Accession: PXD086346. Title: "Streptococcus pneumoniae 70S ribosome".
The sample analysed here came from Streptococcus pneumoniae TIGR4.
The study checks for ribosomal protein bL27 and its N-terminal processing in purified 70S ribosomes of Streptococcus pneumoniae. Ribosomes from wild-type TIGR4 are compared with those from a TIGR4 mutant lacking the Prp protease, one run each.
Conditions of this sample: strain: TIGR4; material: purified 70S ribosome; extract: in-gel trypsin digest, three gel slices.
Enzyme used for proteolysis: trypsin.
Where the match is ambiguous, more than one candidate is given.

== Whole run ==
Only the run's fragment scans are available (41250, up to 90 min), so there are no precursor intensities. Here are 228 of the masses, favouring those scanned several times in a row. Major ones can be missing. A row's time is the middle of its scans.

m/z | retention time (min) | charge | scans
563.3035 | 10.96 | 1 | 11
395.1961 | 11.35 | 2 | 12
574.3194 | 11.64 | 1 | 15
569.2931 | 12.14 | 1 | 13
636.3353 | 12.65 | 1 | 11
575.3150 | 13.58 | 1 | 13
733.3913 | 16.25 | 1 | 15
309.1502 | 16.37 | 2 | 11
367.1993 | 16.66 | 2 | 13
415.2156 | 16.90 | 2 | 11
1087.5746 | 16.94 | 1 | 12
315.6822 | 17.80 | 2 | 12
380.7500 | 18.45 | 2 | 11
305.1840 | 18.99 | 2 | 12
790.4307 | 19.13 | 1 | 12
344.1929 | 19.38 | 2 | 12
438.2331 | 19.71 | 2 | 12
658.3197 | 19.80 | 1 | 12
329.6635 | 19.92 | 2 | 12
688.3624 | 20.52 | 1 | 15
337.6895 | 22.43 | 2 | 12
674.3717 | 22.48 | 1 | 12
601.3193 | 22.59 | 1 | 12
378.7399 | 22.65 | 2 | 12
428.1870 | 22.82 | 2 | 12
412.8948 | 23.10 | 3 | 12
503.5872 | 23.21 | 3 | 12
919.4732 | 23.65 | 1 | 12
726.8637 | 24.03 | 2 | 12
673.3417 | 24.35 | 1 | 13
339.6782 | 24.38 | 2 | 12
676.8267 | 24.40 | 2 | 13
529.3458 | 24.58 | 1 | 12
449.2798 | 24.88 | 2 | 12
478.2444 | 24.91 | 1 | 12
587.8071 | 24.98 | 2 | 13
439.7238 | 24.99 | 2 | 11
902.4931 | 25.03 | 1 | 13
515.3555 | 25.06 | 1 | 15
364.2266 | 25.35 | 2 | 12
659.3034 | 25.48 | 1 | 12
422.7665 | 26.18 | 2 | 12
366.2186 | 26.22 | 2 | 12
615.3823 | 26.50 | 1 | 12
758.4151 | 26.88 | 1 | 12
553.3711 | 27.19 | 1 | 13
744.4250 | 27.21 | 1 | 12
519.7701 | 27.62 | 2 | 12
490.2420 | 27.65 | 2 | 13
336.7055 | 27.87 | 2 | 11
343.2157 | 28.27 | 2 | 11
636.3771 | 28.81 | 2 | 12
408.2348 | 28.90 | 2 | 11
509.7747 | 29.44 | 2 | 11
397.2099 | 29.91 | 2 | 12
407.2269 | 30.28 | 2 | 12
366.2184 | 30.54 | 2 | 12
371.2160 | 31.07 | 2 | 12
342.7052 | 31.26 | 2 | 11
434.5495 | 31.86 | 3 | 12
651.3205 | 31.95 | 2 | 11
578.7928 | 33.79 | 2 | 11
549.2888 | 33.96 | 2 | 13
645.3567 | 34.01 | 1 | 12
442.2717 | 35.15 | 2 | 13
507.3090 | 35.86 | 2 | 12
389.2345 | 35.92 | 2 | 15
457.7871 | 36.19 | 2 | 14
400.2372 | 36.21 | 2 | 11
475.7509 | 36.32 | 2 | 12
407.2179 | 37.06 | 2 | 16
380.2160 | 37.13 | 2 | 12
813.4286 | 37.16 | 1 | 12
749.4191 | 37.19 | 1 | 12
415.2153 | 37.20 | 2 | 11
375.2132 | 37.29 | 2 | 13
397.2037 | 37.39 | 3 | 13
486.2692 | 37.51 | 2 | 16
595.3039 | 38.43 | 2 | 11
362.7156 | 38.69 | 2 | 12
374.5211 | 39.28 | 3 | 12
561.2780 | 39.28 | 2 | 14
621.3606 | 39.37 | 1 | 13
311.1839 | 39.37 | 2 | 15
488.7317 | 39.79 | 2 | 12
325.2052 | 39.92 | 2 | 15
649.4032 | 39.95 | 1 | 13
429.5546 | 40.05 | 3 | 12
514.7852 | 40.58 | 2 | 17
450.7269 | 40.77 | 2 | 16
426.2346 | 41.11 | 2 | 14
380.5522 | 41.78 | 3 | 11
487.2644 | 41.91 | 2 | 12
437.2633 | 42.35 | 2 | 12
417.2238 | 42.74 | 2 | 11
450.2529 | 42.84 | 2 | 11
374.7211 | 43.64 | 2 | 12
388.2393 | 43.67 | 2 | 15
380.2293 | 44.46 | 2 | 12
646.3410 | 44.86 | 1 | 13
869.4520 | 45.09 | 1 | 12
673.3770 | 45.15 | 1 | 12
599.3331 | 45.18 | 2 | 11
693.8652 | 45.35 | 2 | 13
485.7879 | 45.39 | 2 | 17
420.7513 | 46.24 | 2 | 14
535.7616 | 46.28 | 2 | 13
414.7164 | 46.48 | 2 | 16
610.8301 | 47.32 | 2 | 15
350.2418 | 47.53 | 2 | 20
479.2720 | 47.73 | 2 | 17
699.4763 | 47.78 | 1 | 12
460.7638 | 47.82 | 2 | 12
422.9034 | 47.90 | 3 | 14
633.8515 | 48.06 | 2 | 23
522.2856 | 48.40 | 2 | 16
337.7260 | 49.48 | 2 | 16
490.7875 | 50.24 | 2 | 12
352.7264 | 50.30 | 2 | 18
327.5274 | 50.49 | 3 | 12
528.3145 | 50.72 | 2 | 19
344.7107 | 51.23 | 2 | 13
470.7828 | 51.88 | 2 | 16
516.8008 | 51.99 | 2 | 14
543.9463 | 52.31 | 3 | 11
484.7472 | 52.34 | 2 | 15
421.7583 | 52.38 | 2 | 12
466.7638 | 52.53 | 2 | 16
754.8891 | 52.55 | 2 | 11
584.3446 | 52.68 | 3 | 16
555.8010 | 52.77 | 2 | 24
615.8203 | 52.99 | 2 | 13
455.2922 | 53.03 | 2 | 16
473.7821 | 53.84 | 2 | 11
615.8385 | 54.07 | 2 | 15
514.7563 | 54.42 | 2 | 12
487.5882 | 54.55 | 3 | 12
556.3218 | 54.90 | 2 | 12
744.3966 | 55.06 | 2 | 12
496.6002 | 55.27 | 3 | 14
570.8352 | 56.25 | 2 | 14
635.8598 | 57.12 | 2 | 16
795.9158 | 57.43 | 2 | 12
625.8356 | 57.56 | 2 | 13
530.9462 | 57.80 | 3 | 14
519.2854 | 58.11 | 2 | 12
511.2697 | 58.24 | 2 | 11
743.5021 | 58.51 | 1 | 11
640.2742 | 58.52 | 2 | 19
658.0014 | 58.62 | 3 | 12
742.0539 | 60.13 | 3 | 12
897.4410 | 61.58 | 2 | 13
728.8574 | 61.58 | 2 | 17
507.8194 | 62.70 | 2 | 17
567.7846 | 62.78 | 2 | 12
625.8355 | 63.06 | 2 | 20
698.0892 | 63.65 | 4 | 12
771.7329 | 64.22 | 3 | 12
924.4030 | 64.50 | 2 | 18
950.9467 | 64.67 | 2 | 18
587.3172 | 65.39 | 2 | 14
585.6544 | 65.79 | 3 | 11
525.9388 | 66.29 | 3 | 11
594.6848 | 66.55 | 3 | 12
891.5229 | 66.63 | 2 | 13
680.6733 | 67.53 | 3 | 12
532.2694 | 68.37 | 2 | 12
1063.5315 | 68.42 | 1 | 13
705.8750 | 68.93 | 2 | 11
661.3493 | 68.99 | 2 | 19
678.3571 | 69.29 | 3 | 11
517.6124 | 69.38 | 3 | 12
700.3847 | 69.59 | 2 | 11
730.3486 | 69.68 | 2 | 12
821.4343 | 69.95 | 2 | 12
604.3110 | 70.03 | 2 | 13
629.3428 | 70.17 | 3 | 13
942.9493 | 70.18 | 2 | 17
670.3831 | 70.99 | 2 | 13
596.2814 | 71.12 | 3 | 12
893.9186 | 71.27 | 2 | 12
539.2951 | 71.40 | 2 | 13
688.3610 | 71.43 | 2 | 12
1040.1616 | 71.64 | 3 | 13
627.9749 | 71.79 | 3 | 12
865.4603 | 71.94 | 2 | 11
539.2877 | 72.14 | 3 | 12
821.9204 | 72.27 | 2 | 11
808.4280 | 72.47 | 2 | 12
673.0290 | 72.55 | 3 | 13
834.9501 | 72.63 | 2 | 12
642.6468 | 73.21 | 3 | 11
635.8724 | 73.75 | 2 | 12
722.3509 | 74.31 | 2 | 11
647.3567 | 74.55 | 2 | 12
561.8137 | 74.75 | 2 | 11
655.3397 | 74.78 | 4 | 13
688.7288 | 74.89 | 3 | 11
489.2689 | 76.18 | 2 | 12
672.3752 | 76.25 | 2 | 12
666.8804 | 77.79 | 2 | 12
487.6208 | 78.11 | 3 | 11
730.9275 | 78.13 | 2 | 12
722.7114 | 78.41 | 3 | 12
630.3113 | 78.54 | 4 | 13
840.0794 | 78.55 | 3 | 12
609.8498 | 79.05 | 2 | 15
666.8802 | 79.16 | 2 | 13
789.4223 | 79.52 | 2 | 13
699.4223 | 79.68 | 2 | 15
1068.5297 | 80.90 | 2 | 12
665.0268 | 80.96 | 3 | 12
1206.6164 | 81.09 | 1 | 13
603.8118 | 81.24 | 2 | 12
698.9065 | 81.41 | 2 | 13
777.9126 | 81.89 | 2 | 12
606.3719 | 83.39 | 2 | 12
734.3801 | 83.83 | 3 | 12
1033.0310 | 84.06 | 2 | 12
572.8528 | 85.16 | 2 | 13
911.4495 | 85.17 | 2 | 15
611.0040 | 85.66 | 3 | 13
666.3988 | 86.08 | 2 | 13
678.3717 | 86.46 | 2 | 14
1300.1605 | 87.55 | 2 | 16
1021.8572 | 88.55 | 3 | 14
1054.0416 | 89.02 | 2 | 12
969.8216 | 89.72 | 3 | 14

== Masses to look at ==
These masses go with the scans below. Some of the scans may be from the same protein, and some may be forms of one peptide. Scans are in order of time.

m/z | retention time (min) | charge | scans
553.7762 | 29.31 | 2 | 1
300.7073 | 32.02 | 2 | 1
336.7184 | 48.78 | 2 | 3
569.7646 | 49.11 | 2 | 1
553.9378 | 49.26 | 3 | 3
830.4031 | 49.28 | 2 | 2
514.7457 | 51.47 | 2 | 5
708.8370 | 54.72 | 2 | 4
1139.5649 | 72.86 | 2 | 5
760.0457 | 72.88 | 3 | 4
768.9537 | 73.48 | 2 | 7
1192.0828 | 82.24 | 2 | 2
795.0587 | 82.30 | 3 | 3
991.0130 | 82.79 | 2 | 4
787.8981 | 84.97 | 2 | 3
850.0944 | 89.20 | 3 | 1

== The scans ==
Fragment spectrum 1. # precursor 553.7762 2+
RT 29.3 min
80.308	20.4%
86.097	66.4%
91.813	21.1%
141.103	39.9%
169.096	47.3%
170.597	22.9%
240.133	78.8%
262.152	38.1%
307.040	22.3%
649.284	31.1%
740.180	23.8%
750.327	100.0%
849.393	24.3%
Proposed sequence: GSLVTSANDSR
Confidence: very likely
Peak identities: 86.097 is imm(L/I); 240.133 is b3-H2O; 262.152 is y2; 649.284 is y6; 750.327 is y7; 849.393 is y8

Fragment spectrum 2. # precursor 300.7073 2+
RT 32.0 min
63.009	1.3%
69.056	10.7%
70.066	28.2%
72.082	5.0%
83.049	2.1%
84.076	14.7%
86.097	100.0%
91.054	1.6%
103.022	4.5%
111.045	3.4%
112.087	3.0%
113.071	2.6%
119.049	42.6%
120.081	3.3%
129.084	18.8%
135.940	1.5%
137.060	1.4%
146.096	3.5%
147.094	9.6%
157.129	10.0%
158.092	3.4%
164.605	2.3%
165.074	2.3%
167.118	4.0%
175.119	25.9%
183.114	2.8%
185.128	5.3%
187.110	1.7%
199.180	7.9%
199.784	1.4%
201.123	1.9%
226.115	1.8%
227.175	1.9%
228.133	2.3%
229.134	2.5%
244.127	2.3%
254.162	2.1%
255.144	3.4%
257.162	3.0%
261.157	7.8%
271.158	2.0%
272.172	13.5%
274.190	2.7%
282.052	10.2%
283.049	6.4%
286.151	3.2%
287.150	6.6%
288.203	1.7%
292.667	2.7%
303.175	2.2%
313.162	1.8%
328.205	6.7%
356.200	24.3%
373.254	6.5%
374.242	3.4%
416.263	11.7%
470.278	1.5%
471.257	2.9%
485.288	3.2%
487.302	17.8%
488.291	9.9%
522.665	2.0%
Proposed sequence: no reliable match

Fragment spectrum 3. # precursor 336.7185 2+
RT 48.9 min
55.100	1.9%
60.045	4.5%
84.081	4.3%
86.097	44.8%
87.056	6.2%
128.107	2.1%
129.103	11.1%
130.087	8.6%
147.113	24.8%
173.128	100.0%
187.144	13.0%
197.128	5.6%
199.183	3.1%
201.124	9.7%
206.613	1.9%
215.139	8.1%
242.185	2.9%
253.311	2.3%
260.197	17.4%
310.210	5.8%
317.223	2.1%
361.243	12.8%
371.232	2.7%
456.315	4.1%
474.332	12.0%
Proposed sequence: no confident match

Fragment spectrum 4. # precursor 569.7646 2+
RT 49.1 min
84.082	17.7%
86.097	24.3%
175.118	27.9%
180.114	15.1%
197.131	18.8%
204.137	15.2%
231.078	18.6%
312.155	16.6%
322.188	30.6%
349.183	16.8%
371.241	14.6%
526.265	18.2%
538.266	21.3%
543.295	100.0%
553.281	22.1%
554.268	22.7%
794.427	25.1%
Proposed sequence: QPDM[+15.9949]LSEFR
Confidence: very likely
Peak identities: 86.097 is imm(L/I); 175.118 is y1; 322.188 is y2; 538.266 is y4

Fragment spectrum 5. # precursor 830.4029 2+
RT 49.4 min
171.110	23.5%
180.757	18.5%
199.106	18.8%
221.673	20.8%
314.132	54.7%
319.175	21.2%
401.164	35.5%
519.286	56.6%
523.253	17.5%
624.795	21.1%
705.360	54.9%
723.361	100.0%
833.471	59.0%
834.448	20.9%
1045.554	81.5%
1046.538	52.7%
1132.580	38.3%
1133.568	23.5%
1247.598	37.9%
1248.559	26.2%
Proposed sequence: VDPTDSPDKWTVSGR
Confidence: near certain
Peak identities: 319.175 is y3; 519.286 is y5; 705.360 is y6; 723.361 is y13²⁺; 833.471 is y7; 1045.554 is y9; 1132.580 is y10; 1247.598 is y11

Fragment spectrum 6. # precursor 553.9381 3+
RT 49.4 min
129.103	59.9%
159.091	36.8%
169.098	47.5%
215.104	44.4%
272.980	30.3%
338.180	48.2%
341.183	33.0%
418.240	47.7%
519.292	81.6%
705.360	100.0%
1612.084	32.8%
Proposed sequence: VDPTDSPDKWTVSGR
Confidence: very likely
Peak identities: 159.091 is imm(W); 215.104 is b2; 341.183 is internal PDK; 418.240 is y4; 519.292 is y5; 705.360 is y6

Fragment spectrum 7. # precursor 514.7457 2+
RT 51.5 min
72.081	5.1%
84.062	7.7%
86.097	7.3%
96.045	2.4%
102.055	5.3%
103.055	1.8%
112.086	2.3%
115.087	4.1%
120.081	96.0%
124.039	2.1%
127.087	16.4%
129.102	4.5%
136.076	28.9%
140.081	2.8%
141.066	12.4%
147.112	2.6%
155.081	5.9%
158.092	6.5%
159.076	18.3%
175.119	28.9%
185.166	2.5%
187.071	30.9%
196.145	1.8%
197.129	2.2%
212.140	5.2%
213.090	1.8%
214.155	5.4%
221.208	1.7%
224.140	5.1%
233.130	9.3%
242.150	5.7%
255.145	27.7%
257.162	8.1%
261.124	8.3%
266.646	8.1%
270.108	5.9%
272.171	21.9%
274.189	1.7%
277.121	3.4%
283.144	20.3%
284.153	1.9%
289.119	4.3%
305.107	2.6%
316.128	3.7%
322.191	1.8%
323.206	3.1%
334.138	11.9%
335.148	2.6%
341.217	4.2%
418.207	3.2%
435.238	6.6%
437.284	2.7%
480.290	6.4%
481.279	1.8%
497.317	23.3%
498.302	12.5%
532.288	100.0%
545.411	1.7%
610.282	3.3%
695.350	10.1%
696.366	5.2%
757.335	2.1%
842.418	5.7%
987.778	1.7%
Proposed sequence: GEFYPYPR
Confidence: near certain
Peak identities: 102.055 is imm(E); 112.086 is imm(R-NH3); 120.081 is imm(F); 136.076 is imm(Y); 158.092 is y1-NH3; 159.076 is a2; 175.119 is y1; 187.071 is b2; 233.130 is internal YP-CO; 255.145 is y2-NH3; 261.124 is internal YP; 266.646 is y4²⁺; 272.171 is y2; 316.128 is b3-H2O; 334.138 is b3; 418.207 is y3-NH3; 435.238 is y3; 532.288 is y4; 695.350 is y5; 842.418 is y6

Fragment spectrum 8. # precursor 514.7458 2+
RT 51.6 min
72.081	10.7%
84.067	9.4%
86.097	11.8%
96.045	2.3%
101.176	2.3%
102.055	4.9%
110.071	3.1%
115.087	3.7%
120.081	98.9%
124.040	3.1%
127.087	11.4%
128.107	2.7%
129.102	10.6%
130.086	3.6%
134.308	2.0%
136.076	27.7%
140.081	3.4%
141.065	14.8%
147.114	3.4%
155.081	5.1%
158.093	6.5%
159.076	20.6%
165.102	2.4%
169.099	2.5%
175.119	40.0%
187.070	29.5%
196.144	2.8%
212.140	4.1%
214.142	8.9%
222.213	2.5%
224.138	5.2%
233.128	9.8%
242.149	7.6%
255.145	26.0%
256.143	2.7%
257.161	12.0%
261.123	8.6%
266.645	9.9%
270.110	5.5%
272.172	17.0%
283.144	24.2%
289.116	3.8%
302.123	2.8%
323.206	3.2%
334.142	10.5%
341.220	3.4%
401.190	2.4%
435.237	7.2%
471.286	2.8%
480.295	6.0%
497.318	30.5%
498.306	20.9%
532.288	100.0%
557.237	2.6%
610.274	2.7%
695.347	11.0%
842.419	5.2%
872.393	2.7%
Same precursor as scan 7 and at about the same time. Shared peaks include scan 7's b3, y1, y2, y3, y4, y4²⁺, y5 and y6.
Proposed sequence: GEFYPYPR
Confidence: near certain
Peak identities: 102.055 is imm(E); 120.081 is imm(F); 136.076 is imm(Y); 158.093 is y1-NH3; 159.076 is a2; 175.119 is y1; 187.070 is b2; 233.128 is internal YP-CO; 255.145 is y2-NH3; 261.123 is internal YP; 266.645 is y4²⁺; 272.172 is y2; 334.142 is b3; 435.237 is y3; 532.288 is y4; 695.347 is y5; 842.419 is y6

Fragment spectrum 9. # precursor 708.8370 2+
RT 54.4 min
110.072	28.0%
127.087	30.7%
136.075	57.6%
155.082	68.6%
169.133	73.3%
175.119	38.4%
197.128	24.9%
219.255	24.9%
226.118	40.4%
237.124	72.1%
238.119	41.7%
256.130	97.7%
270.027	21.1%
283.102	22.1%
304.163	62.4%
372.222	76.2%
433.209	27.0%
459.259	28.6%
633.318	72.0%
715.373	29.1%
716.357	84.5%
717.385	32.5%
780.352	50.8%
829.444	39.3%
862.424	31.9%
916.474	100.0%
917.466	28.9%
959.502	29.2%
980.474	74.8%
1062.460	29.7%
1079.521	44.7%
Proposed sequence: ATTYSIM[+15.9949]SIEER
Confidence: near certain
Peak identities: 136.075 is imm(Y); 155.082 is b2-H2O; 175.119 is y1; 256.130 is b3-H2O; 304.163 is y2; 433.209 is y3; 633.318 is y5; 716.357 is y6-CH4SO; 780.352 is y6; 829.444 is y7-CH4SO; 916.474 is y8-CH4SO; 980.474 is y8
Probable co-eluting peptide: LGPVQYEGNHAMLGAQSPQK (3+), giving 372.222 is y3; 459.259 is y4; 715.373 is y7; 959.502 is y9

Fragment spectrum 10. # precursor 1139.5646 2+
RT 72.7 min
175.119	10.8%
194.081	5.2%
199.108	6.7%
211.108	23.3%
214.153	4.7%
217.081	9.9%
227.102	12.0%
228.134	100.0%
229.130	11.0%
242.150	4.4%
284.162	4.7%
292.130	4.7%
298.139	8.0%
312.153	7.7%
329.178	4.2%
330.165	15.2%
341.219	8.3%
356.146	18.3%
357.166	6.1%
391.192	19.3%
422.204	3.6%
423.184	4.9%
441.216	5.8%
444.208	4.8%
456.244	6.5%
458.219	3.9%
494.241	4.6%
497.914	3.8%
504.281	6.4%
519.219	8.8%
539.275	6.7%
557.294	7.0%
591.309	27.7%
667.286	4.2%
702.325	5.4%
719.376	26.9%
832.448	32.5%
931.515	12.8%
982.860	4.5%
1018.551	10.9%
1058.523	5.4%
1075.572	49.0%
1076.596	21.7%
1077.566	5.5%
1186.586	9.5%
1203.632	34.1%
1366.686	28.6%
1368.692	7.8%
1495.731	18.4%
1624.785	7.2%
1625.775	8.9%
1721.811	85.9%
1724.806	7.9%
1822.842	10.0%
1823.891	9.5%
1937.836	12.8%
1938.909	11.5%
Proposed sequence: VQIDTPEEYQGSVIQSLSER
Confidence: near certain
Peak identities: 175.119 is y1; 199.108 is internal TP; 211.108 is b2-NH3; 214.153 is internal QI-CO; 217.081 is internal DT; 227.102 is internal PE; 228.134 is b2; 242.150 is internal QI; 292.130 is internal YQ; 312.153 is internal IDT-H2O; 330.165 is internal IDT; 341.219 is b3; 356.146 is internal PEE; 391.192 is y3; 456.244 is b4; 504.281 is y4; 539.275 is b5-H2O; 557.294 is b5; 591.309 is y5; 719.376 is y6; 832.448 is y7; 931.515 is y8; 1018.551 is y9; 1075.572 is y10; 1186.586 is y11-NH3; 1203.632 is y11; 1366.686 is y12; 1495.731 is y13; 1624.785 is y14; 1625.775 is y14 13C; 1721.811 is y15

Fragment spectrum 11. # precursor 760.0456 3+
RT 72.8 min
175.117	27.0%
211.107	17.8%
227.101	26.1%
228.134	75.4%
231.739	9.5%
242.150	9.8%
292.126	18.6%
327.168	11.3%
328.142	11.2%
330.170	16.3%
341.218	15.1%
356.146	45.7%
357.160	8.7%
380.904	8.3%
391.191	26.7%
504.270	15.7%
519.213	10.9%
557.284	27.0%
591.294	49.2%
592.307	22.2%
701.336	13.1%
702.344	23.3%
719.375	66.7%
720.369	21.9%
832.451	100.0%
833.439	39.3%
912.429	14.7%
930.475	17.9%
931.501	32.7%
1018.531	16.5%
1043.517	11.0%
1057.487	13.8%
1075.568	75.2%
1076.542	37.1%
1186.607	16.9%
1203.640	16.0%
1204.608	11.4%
Same neutral mass as scan 10, in a different charge state and at about the same time. The peaks in common include scan 10's b5, y1, y3, y4, y6, y7, y10 and y11.
Proposed sequence: VQIDTPEEYQGSVIQSLSER
Confidence: near certain
Peak identities: 175.117 is y1; 211.107 is b2-NH3; 227.101 is internal PE; 228.134 is b2; 242.150 is internal QI; 341.218 is b3; 356.146 is internal PEE; 391.191 is y3; 504.270 is y4; 557.284 is b5; 702.344 is y6-NH3; 719.375 is y6; 832.451 is y7; 912.429 is b8; 1057.487 is b9-H2O; 1075.568 is y10; 1186.607 is y11-NH3; 1203.640 is y11

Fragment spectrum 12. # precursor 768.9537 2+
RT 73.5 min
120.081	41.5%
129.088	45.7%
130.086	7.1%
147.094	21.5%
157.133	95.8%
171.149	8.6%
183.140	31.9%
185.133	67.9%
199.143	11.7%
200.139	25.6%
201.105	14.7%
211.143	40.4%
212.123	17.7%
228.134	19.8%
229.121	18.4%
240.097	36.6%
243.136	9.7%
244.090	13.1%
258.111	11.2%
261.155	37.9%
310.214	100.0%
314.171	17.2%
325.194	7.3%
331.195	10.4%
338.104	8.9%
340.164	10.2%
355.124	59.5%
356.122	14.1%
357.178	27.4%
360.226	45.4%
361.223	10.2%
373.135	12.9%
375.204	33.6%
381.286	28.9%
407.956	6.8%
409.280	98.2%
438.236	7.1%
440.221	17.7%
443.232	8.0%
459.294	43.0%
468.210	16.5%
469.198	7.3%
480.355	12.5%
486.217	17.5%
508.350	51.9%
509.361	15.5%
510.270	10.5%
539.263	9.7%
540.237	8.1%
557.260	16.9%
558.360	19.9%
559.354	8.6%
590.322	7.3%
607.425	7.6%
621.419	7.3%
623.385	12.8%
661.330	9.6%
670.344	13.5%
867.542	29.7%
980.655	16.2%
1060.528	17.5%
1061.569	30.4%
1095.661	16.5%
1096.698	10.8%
Proposed sequence: ALEQDLVPIVVVNK
Confidence: near certain
Peak identities: 130.086 is y1-NH3; 157.133 is a2; 261.155 is y2; 310.214 is internal LVP; 314.171 is b3; 355.124 is internal EQD-H2O; 357.178 is internal QDL; 360.226 is y3; 373.135 is internal EQD; 409.280 is internal VPIV; 459.294 is y4; 486.217 is internal LEQD; 508.350 is internal PIVVV; 540.237 is b5-NH3; 557.260 is b5; 558.360 is y5; 670.344 is b6; 980.655 is y9; 1095.661 is y10

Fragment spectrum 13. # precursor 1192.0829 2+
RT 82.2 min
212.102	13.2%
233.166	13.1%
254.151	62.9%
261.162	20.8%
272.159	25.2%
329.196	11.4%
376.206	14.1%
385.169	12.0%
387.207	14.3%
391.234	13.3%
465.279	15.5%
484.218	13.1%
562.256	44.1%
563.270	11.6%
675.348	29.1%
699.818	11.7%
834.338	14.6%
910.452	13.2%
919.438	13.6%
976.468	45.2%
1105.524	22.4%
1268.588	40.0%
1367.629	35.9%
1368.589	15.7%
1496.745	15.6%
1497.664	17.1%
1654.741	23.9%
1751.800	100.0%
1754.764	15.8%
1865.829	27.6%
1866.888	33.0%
Proposed sequence: GTIFVNPGTEVYEGMIIGENSR
Confidence: very likely
Peak identities: 212.102 is internal NP; 254.151 is b3-H2O; 272.159 is b3; 385.169 is internal PGTE; 562.256 is y5; 1105.524 is y10; 1268.588 is y11

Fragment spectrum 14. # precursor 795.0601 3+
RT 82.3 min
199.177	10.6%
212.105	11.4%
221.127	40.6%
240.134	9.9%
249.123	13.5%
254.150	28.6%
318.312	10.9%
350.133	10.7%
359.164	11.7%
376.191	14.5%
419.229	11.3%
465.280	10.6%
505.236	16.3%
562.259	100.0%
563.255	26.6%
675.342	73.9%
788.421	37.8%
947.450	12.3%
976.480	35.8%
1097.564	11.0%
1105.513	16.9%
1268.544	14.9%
Proposed sequence: GTIFVNPGTEVYEGMIIGENSR
Confidence: very likely
Peak identities: 254.150 is b3-H2O; 350.133 is internal YEG; 359.164 is y3-NH3; 376.191 is y3; 419.229 is b4; 505.236 is y4; 562.259 is y5; 675.342 is y6; 788.421 is y7; 976.480 is y9; 1097.564 is b11-H2O; 1105.513 is y10

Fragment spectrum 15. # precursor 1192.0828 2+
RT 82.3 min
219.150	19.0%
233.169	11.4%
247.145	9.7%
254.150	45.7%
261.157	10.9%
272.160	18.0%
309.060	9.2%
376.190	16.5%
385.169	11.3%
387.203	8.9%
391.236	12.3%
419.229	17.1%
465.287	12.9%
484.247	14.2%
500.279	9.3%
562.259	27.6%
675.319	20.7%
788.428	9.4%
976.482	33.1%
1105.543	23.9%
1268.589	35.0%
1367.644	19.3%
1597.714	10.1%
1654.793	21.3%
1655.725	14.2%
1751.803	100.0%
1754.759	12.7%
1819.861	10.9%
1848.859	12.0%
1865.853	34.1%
The same precursor as scan 13 and at about the same time. Shared peaks include that scan's b3, y5, y10 and y11.
Proposed sequence: GTIFVNPGTEVYEGMIIGENSR
Confidence: near certain
Peak identities: 219.150 is internal FV-CO; 247.145 is internal FV; 254.150 is b3-H2O; 261.157 is internal IF; 272.160 is b3; 376.190 is y3; 385.169 is internal PGTE; 419.229 is b4; 500.279 is b5-H2O; 562.259 is y5; 675.319 is y12-H2O²⁺; 788.428 is y7; 976.482 is y9; 1105.543 is y10; 1268.589 is y11; 1367.644 is y12; 1654.793 is y15; 1751.803 is y16; 1848.859 is y17-NH3; 1865.853 is y17

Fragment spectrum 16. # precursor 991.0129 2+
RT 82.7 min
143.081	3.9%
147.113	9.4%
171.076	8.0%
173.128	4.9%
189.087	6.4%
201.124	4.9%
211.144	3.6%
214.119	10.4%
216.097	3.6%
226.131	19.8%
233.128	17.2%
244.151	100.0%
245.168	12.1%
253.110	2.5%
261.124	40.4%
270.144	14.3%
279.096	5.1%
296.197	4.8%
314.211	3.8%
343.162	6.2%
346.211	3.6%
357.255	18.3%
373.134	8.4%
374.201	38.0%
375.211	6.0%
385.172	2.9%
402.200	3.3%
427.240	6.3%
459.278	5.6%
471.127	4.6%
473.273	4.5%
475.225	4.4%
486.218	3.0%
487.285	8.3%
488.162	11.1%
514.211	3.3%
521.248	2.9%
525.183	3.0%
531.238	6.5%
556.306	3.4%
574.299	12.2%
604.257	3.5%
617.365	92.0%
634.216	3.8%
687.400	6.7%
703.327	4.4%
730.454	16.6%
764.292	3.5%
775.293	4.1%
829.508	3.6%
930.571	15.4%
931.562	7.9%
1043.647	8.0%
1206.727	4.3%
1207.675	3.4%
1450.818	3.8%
Proposed sequence: STVNEEDYLTVIPYLPK
Confidence: near certain
Peak identities: 147.113 is y1; 171.076 is b2-H2O; 189.087 is b2; 270.144 is b3-H2O; 343.162 is internal VNE; 357.255 is y3; 373.134 is internal NEE; 374.201 is a4; 385.172 is b4-NH3; 402.200 is b4; 473.273 is internal VIPY; 488.162 is internal NEED; 514.211 is b5-NH3; 531.238 is b5; 617.365 is y5; 730.454 is y6; 829.508 is y7; 930.571 is y8; 1043.647 is y9; 1206.727 is y10

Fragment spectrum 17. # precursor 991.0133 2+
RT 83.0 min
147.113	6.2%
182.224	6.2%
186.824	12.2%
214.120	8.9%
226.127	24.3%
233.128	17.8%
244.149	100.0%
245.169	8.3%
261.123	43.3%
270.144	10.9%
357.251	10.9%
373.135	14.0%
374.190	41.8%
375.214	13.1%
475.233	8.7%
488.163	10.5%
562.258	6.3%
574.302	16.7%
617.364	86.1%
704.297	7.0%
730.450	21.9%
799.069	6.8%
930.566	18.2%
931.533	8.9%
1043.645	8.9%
Same precursor as scan 16 and at about the same time. The peaks in common include that scan's y1, y3, y5, y6, y8 and y9.
Proposed sequence: STVNEEDYLTVIPYLPK
Confidence: very likely
Peak identities: 147.113 is y1; 270.144 is b3-H2O; 357.251 is y3; 373.135 is internal NEE; 488.163 is internal NEED; 617.364 is y5; 730.450 is y6; 930.566 is y8; 1043.645 is y9

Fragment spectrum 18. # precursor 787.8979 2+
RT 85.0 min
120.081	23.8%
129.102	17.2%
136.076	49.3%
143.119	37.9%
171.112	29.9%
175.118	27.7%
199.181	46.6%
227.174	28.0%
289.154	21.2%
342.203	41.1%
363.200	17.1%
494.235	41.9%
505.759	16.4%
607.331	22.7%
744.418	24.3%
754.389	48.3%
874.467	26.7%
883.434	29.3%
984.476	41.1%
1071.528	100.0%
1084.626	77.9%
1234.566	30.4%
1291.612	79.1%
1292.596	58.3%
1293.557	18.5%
Proposed sequence: GLIGYSTEFLSMTR
Confidence: near certain
Peak identities: 120.081 is imm(F); 136.076 is imm(Y); 143.119 is a2; 171.112 is b2; 175.118 is y1; 199.181 is internal LI-CO; 227.174 is internal LI; 494.235 is y4; 607.331 is y5; 754.389 is y6; 883.434 is y7; 984.476 is y8; 1071.528 is y9; 1234.566 is y10; 1291.612 is y11

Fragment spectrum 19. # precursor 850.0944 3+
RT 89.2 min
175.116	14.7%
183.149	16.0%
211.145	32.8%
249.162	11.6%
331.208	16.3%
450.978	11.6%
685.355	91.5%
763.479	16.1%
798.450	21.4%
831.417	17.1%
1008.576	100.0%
Proposed sequence: GYGIMNHTFDQYLPLIPGEIGGR
Confidence: toss-up
Peak identities: 175.116 is y1; 183.149 is internal LP-CO; 211.145 is internal LP; 685.355 is y7; 798.450 is y8; 1008.576 is y10

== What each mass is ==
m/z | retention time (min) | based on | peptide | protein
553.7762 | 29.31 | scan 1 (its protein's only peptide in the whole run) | GSLVTSANDSR | Glycosyl transferase (A0A0H2URP3) (rests on one peptide)
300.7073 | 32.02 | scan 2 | unknown | -
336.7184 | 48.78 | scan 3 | unknown | -
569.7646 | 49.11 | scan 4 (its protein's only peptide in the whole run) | QPDM[+15.9949]LSEFR | atpE (rests on one peptide)
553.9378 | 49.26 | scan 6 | VDPTDSPDKWTVSGR | bipA
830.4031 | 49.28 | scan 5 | VDPTDSPDKWTVSGR | bipA
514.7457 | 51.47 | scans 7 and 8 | GEFYPYPR | DUF3013 domain-containing protein (A0A0H2URL1)
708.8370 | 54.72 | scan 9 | ATTYSIM[+15.9949]SIEER | bipA
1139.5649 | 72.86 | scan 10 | VQIDTPEEYQGSVIQSLSER | bipA
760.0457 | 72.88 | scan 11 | VQIDTPEEYQGSVIQSLSER | bipA
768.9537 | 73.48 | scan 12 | ALEQDLVPIVVVNK | bipA
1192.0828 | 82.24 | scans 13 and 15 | GTIFVNPGTEVYEGMIIGENSR | bipA
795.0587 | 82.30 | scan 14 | GTIFVNPGTEVYEGMIIGENSR | bipA
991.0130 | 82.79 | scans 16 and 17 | STVNEEDYLTVIPYLPK | DUF3013 domain-containing protein (A0A0H2URL1)
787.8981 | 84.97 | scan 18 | GLIGYSTEFLSMTR | bipA
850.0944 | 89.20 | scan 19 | GYGIMNHTFDQYLPLIPGEIGGR (uncertain) | bipA, if the peptide is right

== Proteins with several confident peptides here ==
- Scans 5, 6, 9, 10, 11, 12, 13, 14, 15 and 18: 6 peptides of Large ribosomal subunit assembly factor BipA (bipA, A0A0H2UP44). These scans cover residues 119-132, 352-366, 408-427, 452-465 and 501-534 of its 613 residues. Scan 19 may belong here too.
- Scans 7, 8, 16 and 17: 2 peptides of DUF3013 domain-containing protein (SP_1785, A0A0H2URL1). These scans cover residues 75-91 and 148-155 of its 156 residues.